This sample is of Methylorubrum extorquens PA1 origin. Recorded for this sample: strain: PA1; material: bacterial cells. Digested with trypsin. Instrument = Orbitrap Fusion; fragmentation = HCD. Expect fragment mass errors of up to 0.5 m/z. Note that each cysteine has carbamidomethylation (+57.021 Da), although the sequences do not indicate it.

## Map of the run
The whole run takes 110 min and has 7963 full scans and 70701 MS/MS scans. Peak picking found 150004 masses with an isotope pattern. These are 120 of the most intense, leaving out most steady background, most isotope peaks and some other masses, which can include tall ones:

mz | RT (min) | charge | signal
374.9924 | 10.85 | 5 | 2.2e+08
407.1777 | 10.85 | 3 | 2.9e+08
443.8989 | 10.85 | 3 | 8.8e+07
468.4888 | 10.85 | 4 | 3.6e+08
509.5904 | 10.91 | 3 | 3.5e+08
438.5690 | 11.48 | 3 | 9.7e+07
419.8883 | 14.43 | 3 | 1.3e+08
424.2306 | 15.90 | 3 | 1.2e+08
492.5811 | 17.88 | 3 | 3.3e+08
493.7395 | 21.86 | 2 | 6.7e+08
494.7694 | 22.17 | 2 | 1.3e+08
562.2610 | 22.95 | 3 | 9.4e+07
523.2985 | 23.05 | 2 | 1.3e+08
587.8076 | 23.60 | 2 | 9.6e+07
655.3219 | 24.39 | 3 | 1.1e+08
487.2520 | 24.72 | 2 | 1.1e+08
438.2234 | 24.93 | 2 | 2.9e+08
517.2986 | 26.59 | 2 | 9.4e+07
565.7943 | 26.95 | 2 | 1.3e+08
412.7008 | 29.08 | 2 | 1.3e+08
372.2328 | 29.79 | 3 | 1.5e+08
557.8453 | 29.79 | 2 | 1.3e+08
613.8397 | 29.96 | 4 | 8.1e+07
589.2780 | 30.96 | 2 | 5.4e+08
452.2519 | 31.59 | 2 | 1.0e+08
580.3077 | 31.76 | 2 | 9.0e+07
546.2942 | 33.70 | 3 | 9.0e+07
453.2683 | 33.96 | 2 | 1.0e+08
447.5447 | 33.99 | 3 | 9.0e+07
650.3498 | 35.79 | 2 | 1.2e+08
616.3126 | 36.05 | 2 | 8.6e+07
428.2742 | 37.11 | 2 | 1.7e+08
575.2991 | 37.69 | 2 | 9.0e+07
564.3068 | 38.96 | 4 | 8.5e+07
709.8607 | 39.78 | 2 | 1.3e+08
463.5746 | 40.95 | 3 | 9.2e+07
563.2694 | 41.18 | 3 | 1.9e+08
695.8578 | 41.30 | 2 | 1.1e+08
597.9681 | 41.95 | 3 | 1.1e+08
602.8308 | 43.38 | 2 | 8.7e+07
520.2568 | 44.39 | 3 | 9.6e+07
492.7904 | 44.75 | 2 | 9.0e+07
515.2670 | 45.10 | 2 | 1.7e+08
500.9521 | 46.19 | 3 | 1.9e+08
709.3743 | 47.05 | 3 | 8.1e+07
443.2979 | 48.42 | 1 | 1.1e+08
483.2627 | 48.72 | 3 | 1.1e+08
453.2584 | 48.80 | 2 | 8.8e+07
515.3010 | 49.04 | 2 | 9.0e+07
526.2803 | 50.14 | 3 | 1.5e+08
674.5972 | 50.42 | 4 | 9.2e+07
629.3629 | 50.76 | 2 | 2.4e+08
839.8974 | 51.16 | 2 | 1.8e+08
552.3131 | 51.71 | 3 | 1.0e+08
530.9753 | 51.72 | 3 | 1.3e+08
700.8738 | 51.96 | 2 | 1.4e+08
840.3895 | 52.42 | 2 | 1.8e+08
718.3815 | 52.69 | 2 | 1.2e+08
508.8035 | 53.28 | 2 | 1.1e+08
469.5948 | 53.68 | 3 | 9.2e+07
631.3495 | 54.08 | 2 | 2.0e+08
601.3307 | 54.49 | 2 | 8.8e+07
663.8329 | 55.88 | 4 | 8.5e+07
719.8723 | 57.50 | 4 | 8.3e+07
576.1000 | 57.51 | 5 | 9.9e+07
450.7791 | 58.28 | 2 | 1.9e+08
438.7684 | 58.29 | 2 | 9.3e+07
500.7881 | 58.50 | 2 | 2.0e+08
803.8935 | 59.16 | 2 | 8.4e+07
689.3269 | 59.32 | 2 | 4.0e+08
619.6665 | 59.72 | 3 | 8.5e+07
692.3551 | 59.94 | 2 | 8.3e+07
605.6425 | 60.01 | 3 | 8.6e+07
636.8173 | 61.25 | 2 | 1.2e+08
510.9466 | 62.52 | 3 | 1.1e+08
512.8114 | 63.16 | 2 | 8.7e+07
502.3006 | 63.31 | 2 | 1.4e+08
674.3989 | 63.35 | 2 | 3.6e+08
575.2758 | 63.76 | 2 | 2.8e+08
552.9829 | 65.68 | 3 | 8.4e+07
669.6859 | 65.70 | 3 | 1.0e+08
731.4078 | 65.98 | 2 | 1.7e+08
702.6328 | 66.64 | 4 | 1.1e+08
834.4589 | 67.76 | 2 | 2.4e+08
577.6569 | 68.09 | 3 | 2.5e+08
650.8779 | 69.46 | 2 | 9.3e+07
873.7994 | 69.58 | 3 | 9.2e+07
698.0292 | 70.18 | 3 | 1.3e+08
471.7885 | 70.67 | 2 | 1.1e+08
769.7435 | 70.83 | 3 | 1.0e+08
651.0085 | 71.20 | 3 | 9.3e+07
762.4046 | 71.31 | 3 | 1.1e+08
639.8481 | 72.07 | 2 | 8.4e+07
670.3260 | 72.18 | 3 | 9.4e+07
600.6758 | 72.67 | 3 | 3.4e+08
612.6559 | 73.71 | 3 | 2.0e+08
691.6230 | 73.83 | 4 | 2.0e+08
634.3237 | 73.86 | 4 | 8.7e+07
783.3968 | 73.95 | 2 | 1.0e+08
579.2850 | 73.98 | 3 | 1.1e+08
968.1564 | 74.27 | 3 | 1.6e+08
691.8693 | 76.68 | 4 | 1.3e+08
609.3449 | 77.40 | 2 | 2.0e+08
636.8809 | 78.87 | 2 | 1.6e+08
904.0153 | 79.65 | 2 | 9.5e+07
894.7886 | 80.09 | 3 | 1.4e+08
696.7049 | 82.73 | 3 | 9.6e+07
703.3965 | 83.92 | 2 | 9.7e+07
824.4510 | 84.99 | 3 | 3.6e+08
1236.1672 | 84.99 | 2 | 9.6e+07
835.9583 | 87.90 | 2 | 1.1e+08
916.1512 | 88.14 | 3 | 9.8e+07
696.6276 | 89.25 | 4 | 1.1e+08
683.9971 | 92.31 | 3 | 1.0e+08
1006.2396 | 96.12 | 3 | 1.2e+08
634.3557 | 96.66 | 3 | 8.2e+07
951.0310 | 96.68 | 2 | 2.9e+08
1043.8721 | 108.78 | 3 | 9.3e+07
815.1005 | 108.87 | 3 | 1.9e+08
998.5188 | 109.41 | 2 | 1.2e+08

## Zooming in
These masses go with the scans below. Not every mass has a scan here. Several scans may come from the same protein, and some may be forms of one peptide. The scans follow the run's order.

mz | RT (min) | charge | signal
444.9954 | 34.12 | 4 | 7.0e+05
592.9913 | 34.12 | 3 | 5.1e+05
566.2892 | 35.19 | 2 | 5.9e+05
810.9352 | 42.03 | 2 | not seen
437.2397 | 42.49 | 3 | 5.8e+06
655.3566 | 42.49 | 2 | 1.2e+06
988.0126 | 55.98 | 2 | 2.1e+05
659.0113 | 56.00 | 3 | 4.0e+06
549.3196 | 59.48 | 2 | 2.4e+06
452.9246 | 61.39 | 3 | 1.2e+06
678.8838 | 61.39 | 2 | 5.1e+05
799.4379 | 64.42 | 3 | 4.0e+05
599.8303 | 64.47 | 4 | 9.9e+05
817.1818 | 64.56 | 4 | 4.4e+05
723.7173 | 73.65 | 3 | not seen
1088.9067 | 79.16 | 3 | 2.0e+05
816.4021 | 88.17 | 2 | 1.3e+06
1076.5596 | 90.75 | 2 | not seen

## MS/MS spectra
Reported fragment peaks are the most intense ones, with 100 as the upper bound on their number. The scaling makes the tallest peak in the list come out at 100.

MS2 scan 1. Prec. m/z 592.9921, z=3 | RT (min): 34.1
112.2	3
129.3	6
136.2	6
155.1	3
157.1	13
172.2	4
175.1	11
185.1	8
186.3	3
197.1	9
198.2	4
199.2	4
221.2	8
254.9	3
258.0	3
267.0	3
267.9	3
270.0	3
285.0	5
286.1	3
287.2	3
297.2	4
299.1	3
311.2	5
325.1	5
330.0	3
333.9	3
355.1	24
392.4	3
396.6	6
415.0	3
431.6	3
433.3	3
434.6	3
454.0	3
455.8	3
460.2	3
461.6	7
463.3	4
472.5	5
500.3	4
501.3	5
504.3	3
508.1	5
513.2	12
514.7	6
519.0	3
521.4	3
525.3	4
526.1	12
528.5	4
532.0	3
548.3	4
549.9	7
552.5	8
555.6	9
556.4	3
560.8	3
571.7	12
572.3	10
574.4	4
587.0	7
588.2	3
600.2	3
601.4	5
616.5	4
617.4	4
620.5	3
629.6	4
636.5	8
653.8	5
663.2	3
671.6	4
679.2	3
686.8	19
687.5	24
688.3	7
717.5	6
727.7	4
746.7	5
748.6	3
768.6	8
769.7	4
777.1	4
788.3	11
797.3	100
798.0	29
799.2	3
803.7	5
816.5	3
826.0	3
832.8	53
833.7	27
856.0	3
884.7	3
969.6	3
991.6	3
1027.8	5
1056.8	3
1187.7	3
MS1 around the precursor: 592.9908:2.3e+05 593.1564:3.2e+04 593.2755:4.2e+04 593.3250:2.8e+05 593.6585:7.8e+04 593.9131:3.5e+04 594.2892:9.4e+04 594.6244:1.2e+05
Peak identities: 175.1 is y1 +R; 884.7 is y7; 571.7 is y9^2 +EE; 686.8 is y11^2 +TE; 797.3 is y13^2 +GY; 832.8 is y14^2 +A; 555.6 is y14^3; 185.1 is b2 +IA; 157.1 is a2 or y1-H2O; 788.3 is y13-H2O^2 or y13-NH3^2; 136.2 is immonium Y
Potential peptides:
1. IAGYTEEEKLQIARR - 99%
Protein: Lon protease (lon, A0AAX3WQH4, Methylorubrum extorquens)

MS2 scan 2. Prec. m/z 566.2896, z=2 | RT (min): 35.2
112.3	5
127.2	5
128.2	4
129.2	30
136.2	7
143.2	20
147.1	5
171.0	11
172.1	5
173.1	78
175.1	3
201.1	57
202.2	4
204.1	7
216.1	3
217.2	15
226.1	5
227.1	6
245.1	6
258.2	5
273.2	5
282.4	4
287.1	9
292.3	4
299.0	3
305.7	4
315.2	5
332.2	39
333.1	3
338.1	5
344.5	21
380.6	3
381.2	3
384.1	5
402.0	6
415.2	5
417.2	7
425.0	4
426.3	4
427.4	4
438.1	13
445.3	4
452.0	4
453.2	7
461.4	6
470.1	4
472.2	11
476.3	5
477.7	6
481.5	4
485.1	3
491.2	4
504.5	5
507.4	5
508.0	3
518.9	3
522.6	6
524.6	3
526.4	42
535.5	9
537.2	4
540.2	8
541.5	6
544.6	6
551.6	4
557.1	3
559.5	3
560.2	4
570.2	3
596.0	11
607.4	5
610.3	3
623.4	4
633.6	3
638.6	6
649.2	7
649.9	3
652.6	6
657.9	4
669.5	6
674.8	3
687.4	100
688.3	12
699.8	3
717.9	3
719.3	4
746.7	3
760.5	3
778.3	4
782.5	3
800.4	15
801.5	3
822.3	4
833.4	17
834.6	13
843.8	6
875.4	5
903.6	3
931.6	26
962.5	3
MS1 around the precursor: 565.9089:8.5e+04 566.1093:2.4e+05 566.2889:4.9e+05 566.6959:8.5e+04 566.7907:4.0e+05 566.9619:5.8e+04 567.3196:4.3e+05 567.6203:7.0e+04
Peak identities: 147.1 is y1 +K; 687.4 is y6; 344.5 is y6^2; 931.6 is y8 +MI; 201.1 is b2 +TV; 445.3 is b4 +MI; 129.2 is y1-H2O; 173.1 is a2; 417.2 is a4; 332.2 is y3 or b3; 800.4 is y7 or b7; 688.3 is y6 13C
Potential peptides:
1. TVMIPEENAK - 99%
Protein: Lon protease (lon, A0AAX3WQH4, Methylorubrum extorquens)

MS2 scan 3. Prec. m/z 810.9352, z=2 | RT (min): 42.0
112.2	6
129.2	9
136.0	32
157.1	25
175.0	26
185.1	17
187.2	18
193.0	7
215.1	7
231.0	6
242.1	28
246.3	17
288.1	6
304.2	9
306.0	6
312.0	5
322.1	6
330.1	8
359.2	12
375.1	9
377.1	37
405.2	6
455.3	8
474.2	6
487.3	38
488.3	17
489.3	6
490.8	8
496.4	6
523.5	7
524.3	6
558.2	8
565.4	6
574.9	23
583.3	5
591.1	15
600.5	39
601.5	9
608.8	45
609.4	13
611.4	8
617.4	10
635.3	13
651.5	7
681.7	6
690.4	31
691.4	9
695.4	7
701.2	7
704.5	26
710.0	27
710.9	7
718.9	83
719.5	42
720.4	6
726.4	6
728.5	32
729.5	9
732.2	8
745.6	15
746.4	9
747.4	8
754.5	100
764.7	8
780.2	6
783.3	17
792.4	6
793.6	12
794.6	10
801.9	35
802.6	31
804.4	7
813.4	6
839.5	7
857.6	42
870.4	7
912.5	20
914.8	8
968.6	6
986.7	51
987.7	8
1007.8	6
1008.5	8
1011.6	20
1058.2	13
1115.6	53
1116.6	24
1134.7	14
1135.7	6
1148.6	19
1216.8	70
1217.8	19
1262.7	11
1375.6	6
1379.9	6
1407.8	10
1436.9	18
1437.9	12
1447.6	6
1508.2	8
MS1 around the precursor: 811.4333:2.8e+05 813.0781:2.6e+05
Against scan 1, the neutral mass is about 156.10 Da lighter. Shared peaks include scan 1's b2 and y1. Shifted by that mass, divided by the ion's charge: that scan's y7 to 728.5 (y6 here), y11^2 to 608.8 (y10^2 here), y13^2 to 718.9 (y12^2 here), y14^2 to 754.5 (y13^2 here).
Peak identities: 175.0 is y1 +R; 246.3 is y2 +A; 359.2 is y3 +I; 487.3 is y4 +Q; 600.5 is y5 +L; 728.5 is y6 +K; 857.6 is y7 +E; 986.7 is y8 +E; 1115.6 is y9 +E; 1216.8 is y10 +T; 608.8 is y10^2; 1379.9 is y11 +Y; 690.4 is y11^2; 1436.9 is y12 +G; 718.9 is y12^2; 754.5 is y13^2 +A; 185.1 is b2 +IA; 242.1 is b3 +G; 405.2 is b4 +Y; 635.3 is b6 +TE; 1134.7 is b10; 1262.7 is b11 +Q; 1375.6 is b12 +I; 583.3 is y5-NH3; 839.5 is y7-H2O; 968.6 is y8-H2O; 710.0 is y12-H2O^2; 745.6 is y13-H2O^2; 617.4 is b6-H2O; 157.1 is a2 or y1-H2O; 801.9 is p-H2O^2; 136.0 is immonium Y; 601.5 is y5 13C; 729.5 is y6 13C; 987.7 is y8 13C; 1135.7 is b10 13C; 1217.8 is y10 13C; 1437.9 is y12 13C
Potential peptides:
1. IAGYTEEEKLQIAR - 99%
Protein: Lon protease (lon, A0AAX3WQH4, Methylorubrum extorquens)

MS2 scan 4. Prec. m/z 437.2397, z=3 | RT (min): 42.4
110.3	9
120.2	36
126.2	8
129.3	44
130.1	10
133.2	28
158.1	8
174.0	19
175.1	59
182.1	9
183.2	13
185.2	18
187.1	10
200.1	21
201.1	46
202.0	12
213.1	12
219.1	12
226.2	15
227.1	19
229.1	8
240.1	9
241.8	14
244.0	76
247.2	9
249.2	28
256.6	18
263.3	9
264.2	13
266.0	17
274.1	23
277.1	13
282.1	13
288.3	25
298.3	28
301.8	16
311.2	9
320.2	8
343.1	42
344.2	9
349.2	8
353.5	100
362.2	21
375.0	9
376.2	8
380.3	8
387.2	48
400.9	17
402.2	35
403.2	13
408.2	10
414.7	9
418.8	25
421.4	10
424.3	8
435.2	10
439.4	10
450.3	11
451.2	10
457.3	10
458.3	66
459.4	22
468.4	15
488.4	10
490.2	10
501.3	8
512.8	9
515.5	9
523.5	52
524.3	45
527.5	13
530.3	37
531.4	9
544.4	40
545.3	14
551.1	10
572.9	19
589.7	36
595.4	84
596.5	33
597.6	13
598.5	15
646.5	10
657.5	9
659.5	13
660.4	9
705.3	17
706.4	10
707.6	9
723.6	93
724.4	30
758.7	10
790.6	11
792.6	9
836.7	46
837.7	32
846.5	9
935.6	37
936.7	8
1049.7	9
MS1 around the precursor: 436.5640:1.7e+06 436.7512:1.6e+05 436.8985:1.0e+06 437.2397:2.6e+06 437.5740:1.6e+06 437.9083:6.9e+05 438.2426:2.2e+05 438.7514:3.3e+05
Peak identities: 175.1 is y1 +R; 274.1 is y2 +V; 387.2 is y3 +L; 458.3 is y4 +A; 595.4 is y5 +H; 298.3 is y5^2; 723.6 is y6 +Q; 362.2 is y6^2; 836.7 is y7 +L; 418.8 is y7^2; 935.6 is y8 +V; 468.4 is y8^2; 589.7 is y10^2 +DQ; 247.2 is b2 +MD; 229.1 is b2-H2O; 457.3 is b4-NH3; 219.1 is a2; 110.3 is immonium H; 459.4 is y4 13C; 596.5 is y5 13C; 724.4 is y6 13C; 936.7 is y8 13C
Potential peptides:
1. MDQVLQHALVR - 99%
Protein: Lon protease (lon, A0AAX3WQH4, Methylorubrum extorquens)

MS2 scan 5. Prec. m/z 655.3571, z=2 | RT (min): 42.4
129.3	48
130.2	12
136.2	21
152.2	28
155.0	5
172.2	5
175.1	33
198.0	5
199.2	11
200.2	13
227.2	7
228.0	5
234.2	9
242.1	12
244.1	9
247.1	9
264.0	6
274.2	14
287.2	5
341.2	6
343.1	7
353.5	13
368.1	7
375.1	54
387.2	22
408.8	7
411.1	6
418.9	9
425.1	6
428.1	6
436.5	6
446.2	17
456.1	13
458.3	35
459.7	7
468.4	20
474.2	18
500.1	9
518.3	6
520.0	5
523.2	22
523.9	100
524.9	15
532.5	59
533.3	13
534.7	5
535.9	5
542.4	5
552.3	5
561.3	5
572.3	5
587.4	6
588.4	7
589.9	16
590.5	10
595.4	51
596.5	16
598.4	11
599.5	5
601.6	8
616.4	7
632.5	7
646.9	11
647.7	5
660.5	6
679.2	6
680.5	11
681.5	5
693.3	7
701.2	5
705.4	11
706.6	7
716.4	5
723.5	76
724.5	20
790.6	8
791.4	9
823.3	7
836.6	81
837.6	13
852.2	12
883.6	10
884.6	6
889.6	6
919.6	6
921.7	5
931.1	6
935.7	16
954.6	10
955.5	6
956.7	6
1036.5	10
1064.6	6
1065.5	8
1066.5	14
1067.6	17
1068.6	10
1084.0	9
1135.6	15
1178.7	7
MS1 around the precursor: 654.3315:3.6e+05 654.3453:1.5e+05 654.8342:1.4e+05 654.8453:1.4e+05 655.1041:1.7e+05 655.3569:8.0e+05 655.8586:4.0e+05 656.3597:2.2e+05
The same neutral mass as scan 4, at another charge and at about the same time. Recurring here: that scan's y4, y5, y6, y7, y7^2, y8, y8^2 and y10^2.
Peak identities: 175.1 is y1 +R; 274.2 is y2 +V; 387.2 is y3 +L; 458.3 is y4 +A; 595.4 is y5 +H; 723.5 is y6 +Q; 836.6 is y7 +L; 418.9 is y7^2; 935.7 is y8 +V; 468.4 is y8^2; 532.5 is y9^2 +Q; 1178.7 is y10 +D; 589.9 is y10^2; 247.1 is b2 +MD; 375.1 is b3 +Q; 474.2 is b4 +V; 587.4 is b5 +L; 1036.5 is b9; 1135.6 is b10 +V; 705.4 is y6-H2O; 446.2 is a4; 596.5 is y5 13C; 724.5 is y6 13C; 837.6 is y7 13C
Potential peptides:
1. MDQVLQHALVR - 99%
Protein: Lon protease (lon, A0AAX3WQH4, Methylorubrum extorquens)

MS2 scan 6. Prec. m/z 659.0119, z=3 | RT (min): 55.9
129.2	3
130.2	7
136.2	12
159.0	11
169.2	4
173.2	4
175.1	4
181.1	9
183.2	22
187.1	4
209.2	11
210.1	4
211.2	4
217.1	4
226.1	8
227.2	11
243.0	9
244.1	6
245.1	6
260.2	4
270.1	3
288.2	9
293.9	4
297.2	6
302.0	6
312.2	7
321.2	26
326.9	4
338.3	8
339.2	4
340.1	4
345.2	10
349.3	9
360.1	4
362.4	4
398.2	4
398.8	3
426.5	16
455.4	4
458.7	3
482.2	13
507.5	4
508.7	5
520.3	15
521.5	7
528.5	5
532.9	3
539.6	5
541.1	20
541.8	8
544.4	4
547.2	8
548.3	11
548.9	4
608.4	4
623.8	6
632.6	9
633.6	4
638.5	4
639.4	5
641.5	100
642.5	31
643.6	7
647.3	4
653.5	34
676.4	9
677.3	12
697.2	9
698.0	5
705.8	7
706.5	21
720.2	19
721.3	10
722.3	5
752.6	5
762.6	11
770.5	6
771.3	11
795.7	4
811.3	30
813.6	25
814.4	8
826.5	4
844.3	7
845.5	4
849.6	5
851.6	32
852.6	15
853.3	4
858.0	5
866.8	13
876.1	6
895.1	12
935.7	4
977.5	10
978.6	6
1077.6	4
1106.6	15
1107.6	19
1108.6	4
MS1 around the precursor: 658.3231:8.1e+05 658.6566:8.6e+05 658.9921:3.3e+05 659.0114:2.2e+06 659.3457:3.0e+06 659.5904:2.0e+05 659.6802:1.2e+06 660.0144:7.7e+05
Peak identities: 345.2 is y3 +TPK; 544.4 is y5 +AK; 321.2 is y6^2 +P; 851.6 is y8 +PL; 426.5 is y8^2; 705.8 is y12^2; 762.6 is y13^2 +I; 811.3 is y14^2 +P; 541.1 is y14^3; 226.1 is b2 +QP; 632.6 is y11-H2O^2; 209.2 is b2-NH3; 676.4 is b6-H2O; 677.3 is b6-NH3; 977.5 is b8-H2O; 548.3 is y10^2 or b5-NH3; 641.5 is y6 or y11^2; 159.0 is immonium W; 852.6 is y8 13C; 978.6 is b8-H2O 13C
Potential peptides:
1. QPEPIEWDEPLPAKTPK - 99%
Protein: Lon protease (lon, A0AAX3WQH4, Methylorubrum extorquens)

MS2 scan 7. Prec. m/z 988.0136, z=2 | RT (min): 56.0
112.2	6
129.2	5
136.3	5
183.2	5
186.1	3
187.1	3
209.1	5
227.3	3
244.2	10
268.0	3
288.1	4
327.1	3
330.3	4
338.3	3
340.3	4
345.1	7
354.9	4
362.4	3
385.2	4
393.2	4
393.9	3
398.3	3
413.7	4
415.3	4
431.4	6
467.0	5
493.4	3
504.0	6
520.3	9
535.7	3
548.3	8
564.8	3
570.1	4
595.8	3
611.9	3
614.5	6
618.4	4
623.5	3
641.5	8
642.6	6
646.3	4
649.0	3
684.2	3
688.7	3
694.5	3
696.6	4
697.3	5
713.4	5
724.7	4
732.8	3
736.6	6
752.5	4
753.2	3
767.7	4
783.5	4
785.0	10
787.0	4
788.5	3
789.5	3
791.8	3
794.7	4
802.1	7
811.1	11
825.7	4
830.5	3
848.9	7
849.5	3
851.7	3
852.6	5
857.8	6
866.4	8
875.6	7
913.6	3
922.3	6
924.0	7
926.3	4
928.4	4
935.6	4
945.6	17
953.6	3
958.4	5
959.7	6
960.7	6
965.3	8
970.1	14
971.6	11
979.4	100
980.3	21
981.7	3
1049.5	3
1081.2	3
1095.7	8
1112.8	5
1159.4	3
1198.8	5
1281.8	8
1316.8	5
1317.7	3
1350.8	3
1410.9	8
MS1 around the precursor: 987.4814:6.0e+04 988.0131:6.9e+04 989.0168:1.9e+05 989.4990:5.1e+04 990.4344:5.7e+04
Same neutral mass as scan 6, in a different charge state and at about the same time. Recurring here: scan 6's y3, y8 and y14^2.
Peak identities: 244.2 is y2 +PK; 345.1 is y3 +T; 641.5 is y6 +PAK; 851.7 is y8 +PL; 1095.7 is y10 +DE; 1281.8 is y11 +W; 1410.9 is y12 +E; 811.1 is y14^2 +PI; 694.5 is b6; 129.2 is y1-H2O; 227.3 is y2-NH3; 623.5 is y6-H2O; 736.6 is y7-H2O; 209.1 is b2-NH3; 338.3 is b3-NH3; 1316.8 is b11-H2O; 852.6 is a7; 548.3 is b5-NH3 or y10^2; 866.4 is b15^2 or y15-H2O^2; 979.4 is p-H2O^2
Potential peptides:
1. QPEPIEWDEPLPAKTPK - 99%
Protein: Lon protease (lon, A0AAX3WQH4, Methylorubrum extorquens)

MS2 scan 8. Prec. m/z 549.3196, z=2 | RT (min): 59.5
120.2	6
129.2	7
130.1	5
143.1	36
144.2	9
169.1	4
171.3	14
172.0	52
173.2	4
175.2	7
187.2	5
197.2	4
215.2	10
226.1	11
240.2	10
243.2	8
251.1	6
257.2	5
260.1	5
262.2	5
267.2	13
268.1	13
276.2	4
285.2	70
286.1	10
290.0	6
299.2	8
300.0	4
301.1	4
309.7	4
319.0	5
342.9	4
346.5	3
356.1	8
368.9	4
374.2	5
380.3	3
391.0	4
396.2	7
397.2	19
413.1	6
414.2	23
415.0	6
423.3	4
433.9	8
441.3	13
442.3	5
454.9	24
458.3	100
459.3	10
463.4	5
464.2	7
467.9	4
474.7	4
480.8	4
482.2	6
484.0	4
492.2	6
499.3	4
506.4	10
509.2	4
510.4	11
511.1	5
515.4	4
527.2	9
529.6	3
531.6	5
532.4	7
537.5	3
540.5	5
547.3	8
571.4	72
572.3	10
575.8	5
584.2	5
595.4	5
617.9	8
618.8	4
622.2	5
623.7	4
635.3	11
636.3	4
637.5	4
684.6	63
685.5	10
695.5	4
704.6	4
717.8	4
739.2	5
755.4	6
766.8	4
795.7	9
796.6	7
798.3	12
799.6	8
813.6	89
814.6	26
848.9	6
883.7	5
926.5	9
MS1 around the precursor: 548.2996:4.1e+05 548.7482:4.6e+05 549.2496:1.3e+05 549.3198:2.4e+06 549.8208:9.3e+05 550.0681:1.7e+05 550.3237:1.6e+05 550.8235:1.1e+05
Peak identities: 175.2 is y1 +R; 262.2 is y2 +S; 458.3 is y4 +PV; 571.4 is y5 +I; 684.6 is y6 +I; 813.6 is y7 +E; 926.5 is y8 +L; 172.0 is b2 +NG; 285.2 is b3 +L; 414.2 is b4 +E; 527.2 is b5 +I; 441.3 is y4-NH3; 454.9 is y8-H2O^2; 267.2 is b3-H2O; 396.2 is b4-H2O; 397.2 is b4-NH3; 510.4 is b5-NH3; 257.2 is a3; 415.0 is b4 13C; 459.3 is y4 13C; 572.3 is y5 13C; 685.5 is y6 13C; 814.6 is y7 13C
Potential peptides:
1. NGLEIIPVSR - 99%
Protein: Lon protease (lon, A0AAX3WQH4, Methylorubrum extorquens)

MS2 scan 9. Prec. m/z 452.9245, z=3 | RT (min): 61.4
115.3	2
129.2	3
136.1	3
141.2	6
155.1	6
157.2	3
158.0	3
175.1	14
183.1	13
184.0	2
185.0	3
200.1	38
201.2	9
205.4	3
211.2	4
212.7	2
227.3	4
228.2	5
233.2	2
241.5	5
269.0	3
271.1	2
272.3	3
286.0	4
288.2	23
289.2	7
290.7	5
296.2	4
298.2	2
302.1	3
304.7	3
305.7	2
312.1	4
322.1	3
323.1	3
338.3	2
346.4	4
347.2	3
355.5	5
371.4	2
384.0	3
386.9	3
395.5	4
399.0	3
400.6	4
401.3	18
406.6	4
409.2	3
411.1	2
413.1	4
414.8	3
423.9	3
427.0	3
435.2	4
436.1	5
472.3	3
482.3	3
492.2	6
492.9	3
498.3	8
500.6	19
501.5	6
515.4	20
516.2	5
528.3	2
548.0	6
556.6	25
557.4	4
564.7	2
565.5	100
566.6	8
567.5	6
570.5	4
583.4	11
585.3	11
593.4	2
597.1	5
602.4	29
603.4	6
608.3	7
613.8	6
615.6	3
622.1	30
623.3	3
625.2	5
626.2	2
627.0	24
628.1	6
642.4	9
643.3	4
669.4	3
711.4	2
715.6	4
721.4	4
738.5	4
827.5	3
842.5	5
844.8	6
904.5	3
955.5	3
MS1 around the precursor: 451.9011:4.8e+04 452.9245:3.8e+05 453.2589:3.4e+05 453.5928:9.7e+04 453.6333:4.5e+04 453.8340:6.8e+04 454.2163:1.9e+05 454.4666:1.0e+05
Peak identities: 175.1 is y1 +R; 288.2 is y2 +I; 401.3 is y3 +L; 515.4 is y4 +N; 602.4 is y5 +S; 500.6 is y8^2 +REI; 565.5 is y9^2 +E; 622.1 is y10^2 +L; 228.2 is b2 +NL; 642.4 is b5 +ERE; 842.5 is b7 +IS; 498.3 is y4-NH3; 585.3 is y5-NH3; 556.6 is y9-H2O^2; 200.1 is a2; 516.2 is y4 13C; 603.4 is y5 13C; 643.3 is b5 13C
Potential peptides:
1. NLEREISNLIR - 99%
Protein: Lon protease (lon, A0AAX3WQH4, Methylorubrum extorquens)

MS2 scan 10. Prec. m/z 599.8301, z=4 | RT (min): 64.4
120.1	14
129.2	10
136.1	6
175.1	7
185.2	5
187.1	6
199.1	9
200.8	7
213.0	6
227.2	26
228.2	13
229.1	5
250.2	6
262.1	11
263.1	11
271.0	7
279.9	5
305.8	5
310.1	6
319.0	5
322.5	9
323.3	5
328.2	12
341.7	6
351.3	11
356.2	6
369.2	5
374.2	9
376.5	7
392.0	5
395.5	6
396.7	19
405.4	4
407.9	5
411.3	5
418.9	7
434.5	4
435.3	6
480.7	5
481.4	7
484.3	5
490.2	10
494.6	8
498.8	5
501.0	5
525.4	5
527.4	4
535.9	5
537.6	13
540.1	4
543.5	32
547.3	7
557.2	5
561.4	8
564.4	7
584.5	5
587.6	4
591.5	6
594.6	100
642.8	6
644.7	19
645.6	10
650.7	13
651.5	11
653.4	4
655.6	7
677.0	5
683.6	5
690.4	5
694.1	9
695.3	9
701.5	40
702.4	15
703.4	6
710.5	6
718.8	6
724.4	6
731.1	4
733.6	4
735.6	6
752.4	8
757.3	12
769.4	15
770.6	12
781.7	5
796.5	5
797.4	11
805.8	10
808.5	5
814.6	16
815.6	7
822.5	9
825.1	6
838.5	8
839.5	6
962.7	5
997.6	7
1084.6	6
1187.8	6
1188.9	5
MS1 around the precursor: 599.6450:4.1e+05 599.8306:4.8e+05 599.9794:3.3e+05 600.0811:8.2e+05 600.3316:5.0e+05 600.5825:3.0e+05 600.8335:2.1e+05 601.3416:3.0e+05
Peak identities: 322.5 is y2 +FR; 644.7 is y5 +PPK; 701.5 is y6 +G; 351.3 is y6^2; 814.6 is y7 +L; 1187.8 is y10 +PEF; 594.6 is y10^2; 396.7 is y10^3; 543.5 is y14^3; 356.2 is b3 +VKQ; 584.5 is b5 +VE; 769.4 is b7 +AN; 757.3 is y13-H2O^2; 838.5 is a8; 328.2 is a3 or b6^2; 120.1 is immonium F; 645.6 is y5 13C; 702.4 is y6 13C; 815.6 is y7 13C; 1188.9 is y10 13C
Potential peptides:
1. VKQVEANPETLPEFLGPPKFR - 99%
Protein: Lon protease (lon, A0AAX3WQH4, Methylorubrum extorquens)

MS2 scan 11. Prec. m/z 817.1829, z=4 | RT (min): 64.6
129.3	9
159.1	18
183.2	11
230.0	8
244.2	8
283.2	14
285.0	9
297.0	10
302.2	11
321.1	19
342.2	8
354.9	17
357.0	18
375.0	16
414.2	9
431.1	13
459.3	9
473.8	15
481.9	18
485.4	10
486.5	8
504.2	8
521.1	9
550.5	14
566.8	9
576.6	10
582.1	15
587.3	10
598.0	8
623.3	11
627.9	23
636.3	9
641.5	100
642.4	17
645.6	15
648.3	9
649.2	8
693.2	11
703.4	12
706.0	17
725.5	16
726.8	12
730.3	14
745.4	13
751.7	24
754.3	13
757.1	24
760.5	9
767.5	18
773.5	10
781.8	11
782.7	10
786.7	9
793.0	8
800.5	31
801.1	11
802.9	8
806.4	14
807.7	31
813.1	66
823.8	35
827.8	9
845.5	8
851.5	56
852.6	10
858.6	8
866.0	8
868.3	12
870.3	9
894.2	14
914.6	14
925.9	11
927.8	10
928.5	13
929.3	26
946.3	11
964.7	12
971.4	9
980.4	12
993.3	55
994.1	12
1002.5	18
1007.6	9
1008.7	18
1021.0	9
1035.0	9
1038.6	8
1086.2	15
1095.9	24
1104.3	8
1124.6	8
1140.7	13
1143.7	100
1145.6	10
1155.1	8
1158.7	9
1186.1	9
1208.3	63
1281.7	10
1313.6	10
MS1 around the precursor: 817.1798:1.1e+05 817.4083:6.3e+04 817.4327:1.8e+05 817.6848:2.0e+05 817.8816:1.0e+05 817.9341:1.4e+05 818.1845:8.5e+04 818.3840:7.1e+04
Relative to scan 7, this peptide measures about 1290.69 Da heavier. The peaks in common include that scan's y2, y6, y8, y10 and y11.
Peak identities: 244.2 is y2 +PK; 641.5 is y6; 851.5 is y8 +PL; 1095.9 is y10 +DE; 1281.7 is y11 +W; 587.3 is b5; 823.8 is b14^2; 993.3 is b17^2 +PIE; 1086.2 is b18^2 +W; 1143.7 is b19^2 +D; 1313.6 is b22^2 +EPL; 813.1 is p-H2O^4; 159.1 is immonium W; 642.4 is y6 13C
Potential peptides:
1. MDQVLQHALVRQPEPIEWDEPLPAKTPK - 99%
Protein: Lon protease (lon, A0AAX3WQH4, Methylorubrum extorquens)

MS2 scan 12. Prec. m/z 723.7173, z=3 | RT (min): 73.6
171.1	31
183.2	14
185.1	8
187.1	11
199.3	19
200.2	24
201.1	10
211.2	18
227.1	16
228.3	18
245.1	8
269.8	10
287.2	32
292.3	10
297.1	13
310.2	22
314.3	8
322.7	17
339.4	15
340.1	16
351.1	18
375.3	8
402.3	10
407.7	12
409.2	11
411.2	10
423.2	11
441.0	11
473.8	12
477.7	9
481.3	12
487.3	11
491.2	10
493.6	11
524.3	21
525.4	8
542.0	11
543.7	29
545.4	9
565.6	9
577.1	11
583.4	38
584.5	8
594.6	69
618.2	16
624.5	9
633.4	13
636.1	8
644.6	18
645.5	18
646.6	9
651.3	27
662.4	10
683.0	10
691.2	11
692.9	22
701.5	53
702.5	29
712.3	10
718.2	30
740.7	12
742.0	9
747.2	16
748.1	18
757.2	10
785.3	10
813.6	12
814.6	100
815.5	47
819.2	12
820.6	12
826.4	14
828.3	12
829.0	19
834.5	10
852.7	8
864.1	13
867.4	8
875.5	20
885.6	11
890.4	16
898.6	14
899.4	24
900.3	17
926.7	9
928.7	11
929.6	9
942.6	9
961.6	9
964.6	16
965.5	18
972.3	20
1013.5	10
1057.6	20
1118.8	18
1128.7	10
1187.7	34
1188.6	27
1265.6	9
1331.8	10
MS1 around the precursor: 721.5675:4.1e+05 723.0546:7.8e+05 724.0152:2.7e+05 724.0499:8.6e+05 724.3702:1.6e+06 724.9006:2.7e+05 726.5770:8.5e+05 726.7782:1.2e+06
Compared with scan 10, this peptide measures about 227.16 Da lighter. Recurring here: scan 10's y5, y7, y10 and y10^2.
Peak identities: 644.6 is y5; 814.6 is y7 +LG; 961.6 is y8 +F; 1187.7 is y10 +PE; 594.6 is y10^2; 228.3 is b2 +QV; 524.3 is b5-H2O; 200.2 is a2; 701.5 is y6 or y12^2; 525.4 is b5-H2O 13C; 815.5 is y7 13C; 1188.6 is y10 13C
Potential peptides:
1. QVEANPETLPEFLGPPKFR - 99%
Protein: Lon protease (lon, A0AAX3WQH4, Methylorubrum extorquens)

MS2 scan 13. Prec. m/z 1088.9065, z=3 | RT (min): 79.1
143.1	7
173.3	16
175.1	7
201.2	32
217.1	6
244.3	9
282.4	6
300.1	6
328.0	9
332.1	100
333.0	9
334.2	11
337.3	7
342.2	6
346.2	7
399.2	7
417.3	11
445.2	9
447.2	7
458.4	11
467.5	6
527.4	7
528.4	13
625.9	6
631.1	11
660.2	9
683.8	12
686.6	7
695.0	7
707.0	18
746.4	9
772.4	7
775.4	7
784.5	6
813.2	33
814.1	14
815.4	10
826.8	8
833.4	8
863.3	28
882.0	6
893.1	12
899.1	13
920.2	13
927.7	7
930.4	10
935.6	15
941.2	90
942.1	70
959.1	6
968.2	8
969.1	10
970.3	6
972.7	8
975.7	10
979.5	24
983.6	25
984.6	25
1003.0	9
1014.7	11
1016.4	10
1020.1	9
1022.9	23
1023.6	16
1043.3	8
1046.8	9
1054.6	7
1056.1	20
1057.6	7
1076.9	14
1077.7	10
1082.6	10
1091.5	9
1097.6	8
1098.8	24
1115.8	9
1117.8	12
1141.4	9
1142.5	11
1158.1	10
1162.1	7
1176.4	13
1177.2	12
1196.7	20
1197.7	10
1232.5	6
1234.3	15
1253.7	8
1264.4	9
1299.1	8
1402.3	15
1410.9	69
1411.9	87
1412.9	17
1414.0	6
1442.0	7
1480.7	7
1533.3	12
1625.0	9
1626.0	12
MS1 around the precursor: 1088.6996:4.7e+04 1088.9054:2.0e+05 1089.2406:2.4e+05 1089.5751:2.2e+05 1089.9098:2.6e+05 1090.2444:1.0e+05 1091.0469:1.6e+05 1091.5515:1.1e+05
Against scan 2, the neutral mass is about 2133.13 Da heavier. Shared peaks include that scan's b2 and b4. Moved by the same mass, divided by the ion's charge: scan 2's y6^2 to 1410.9 (y26^2 here).
Peak identities: 175.1 is y1 +R; 458.4 is y4 +PVS; 983.6 is y9; 1098.8 is y10 +N(deam); 1625.0 is y15; 813.2 is y15^2; 1076.9 is y20^2; 1176.4 is y22^2 +AK; 784.5 is y22^3; 1410.9 is y26^2; 941.2 is y26^3; 1533.3 is y28^2 +MI; 201.2 is b2 +TV; 332.1 is b3 +M; 445.2 is b4 +I; 1020.1 is b19^2; 899.1 is b25^3; 969.1 is b27^3 +IP; 173.3 is a2; 417.3 is a4; 772.4 is a7; 707.0 is b13^2 or y13^2
Potential peptides:
1. TVMIPEENAKDIAEVPDSVKN(deam)GLEIIPVSR - 60%
Protein: Lon protease (lon, A0AAX3WQH4, Methylorubrum extorquens), if the peptide is right

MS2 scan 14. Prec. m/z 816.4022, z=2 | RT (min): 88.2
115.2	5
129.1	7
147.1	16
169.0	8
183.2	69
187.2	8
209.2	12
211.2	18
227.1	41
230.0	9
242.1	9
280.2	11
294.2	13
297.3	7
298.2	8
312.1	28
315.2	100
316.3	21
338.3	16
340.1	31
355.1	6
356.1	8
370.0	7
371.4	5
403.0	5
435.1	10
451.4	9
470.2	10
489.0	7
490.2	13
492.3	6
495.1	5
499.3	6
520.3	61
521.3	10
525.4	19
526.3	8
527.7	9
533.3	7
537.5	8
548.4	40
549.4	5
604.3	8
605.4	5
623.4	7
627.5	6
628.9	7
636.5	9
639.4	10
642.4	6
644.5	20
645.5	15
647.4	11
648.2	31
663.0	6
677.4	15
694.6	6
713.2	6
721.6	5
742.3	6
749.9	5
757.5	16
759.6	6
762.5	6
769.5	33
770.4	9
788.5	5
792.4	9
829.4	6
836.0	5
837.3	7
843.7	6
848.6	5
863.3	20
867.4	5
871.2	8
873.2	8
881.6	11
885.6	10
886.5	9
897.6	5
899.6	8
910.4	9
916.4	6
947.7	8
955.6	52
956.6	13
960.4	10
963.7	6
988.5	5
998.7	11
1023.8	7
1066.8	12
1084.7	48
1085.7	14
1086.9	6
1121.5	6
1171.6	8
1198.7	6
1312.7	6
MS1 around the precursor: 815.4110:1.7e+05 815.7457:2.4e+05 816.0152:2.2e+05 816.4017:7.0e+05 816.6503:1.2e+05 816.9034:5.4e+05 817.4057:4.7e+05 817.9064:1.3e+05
Peak identities: 147.1 is y1 +K; 315.2 is y3 +PA; 525.4 is y5 +PL; 769.5 is y7 +DE; 955.6 is y8 +W; 1084.7 is y9 +E; 648.2 is y11^2 +PI; 209.2 is b2 +(pyro)-QP; 338.3 is b3 +E; 435.1 is b4 +P; 548.4 is b5 +I; 677.4 is b6 +E; 863.3 is b7 +W; 129.1 is y1-H2O; 297.3 is y3-H2O; 298.2 is y3-NH3; 636.5 is y6-H2O; 960.4 is b8-H2O; 520.3 is a5; 526.3 is y5 13C; 549.4 is b5 13C; 770.4 is y7 13C; 956.6 is y8 13C; 1085.7 is y9 13C
Potential peptides:
1. (pyro)-QPEPIEWDEPLPAK - 99%
Protein: Lon protease (lon, A0AAX3WQH4, Methylorubrum extorquens)

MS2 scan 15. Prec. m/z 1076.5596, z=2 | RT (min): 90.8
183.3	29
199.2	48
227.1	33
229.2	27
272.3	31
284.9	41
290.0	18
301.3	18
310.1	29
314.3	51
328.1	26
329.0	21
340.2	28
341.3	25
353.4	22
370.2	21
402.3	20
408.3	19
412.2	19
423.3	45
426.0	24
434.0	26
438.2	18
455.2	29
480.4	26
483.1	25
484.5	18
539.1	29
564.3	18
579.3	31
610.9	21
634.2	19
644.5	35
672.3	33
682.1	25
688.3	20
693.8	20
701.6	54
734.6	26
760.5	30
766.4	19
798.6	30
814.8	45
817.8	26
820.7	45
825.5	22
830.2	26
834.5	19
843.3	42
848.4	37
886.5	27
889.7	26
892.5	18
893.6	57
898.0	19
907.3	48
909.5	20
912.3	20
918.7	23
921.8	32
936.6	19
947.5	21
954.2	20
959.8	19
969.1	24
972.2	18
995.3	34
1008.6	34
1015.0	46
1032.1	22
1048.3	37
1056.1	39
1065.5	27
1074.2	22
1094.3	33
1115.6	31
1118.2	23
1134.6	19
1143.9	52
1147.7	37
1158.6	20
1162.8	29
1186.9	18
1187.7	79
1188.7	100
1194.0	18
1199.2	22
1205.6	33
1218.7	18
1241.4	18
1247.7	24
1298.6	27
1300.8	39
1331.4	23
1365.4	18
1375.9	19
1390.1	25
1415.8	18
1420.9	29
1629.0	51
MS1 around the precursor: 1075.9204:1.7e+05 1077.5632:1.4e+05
Relative to scan 10, the neutral mass is about 244.19 Da lighter. Shared peaks include that scan's y5, y6 and y10. Shifted by that mass: that scan's b5 to 340.2 (b3 here).
Peak identities: 644.5 is y5; 701.6 is y6 +G; 1187.7 is y10; 1300.8 is y11 +L; 766.4 is y13^2 +ET; 907.3 is y16^2 +ANP; 340.2 is b3 +(pyro)-QVE; 734.6 is b7-NH3; 834.5 is b8-H2O; 947.5 is b9-H2O; 183.3 is a2; 814.8 is y14^2 or y7
Potential peptides:
1. (pyro)-QVEANPETLPEFLGPPKFR - 90%
Protein: Lon protease (lon, A0AAX3WQH4, Methylorubrum extorquens)

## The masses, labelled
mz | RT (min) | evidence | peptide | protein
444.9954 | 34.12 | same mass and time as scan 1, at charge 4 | IAGYTEEEKLQIARR | lon
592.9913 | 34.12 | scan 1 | IAGYTEEEKLQIARR | lon
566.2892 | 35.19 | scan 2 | TVMIPEENAK | lon
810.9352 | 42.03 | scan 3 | IAGYTEEEKLQIAR | lon
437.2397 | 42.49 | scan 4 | MDQVLQHALVR | lon
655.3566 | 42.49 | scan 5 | MDQVLQHALVR | lon
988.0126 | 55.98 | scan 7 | QPEPIEWDEPLPAKTPK | lon
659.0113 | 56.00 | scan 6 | QPEPIEWDEPLPAKTPK | lon
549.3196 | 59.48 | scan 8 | NGLEIIPVSR | lon
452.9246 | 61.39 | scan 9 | NLEREISNLIR | lon
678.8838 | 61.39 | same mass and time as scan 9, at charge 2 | NLEREISNLIR | lon
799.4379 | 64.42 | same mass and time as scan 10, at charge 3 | VKQVEANPETLPEFLGPPKFR | lon
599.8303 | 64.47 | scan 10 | VKQVEANPETLPEFLGPPKFR | lon
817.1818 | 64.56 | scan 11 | MDQVLQHALVRQPEPIEWDEPLPAKTPK | lon
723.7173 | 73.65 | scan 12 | QVEANPETLPEFLGPPKFR | lon
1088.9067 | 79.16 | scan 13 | TVMIPEENAKDIAEVPDSVKN(deam)GLEIIPVSR (uncertain) | lon, if the peptide is right
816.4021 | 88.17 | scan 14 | (pyro)-QPEPIEWDEPLPAK | lon
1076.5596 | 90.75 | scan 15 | (pyro)-QVEANPETLPEFLGPPKFR | lon

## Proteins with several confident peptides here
- Scans 1, 2, 3, 4, 5, 6, 7, 8, 9, 10, 11, 12, 14 and 15: 11 peptides of Lon protease (lon, A0AAX3WQH4, Methylorubrum extorquens). These scans cover residues 496-510, 549-559, 570-590, 738-747 and 758-795 of its 806 residues. Scan 13 may belong here too.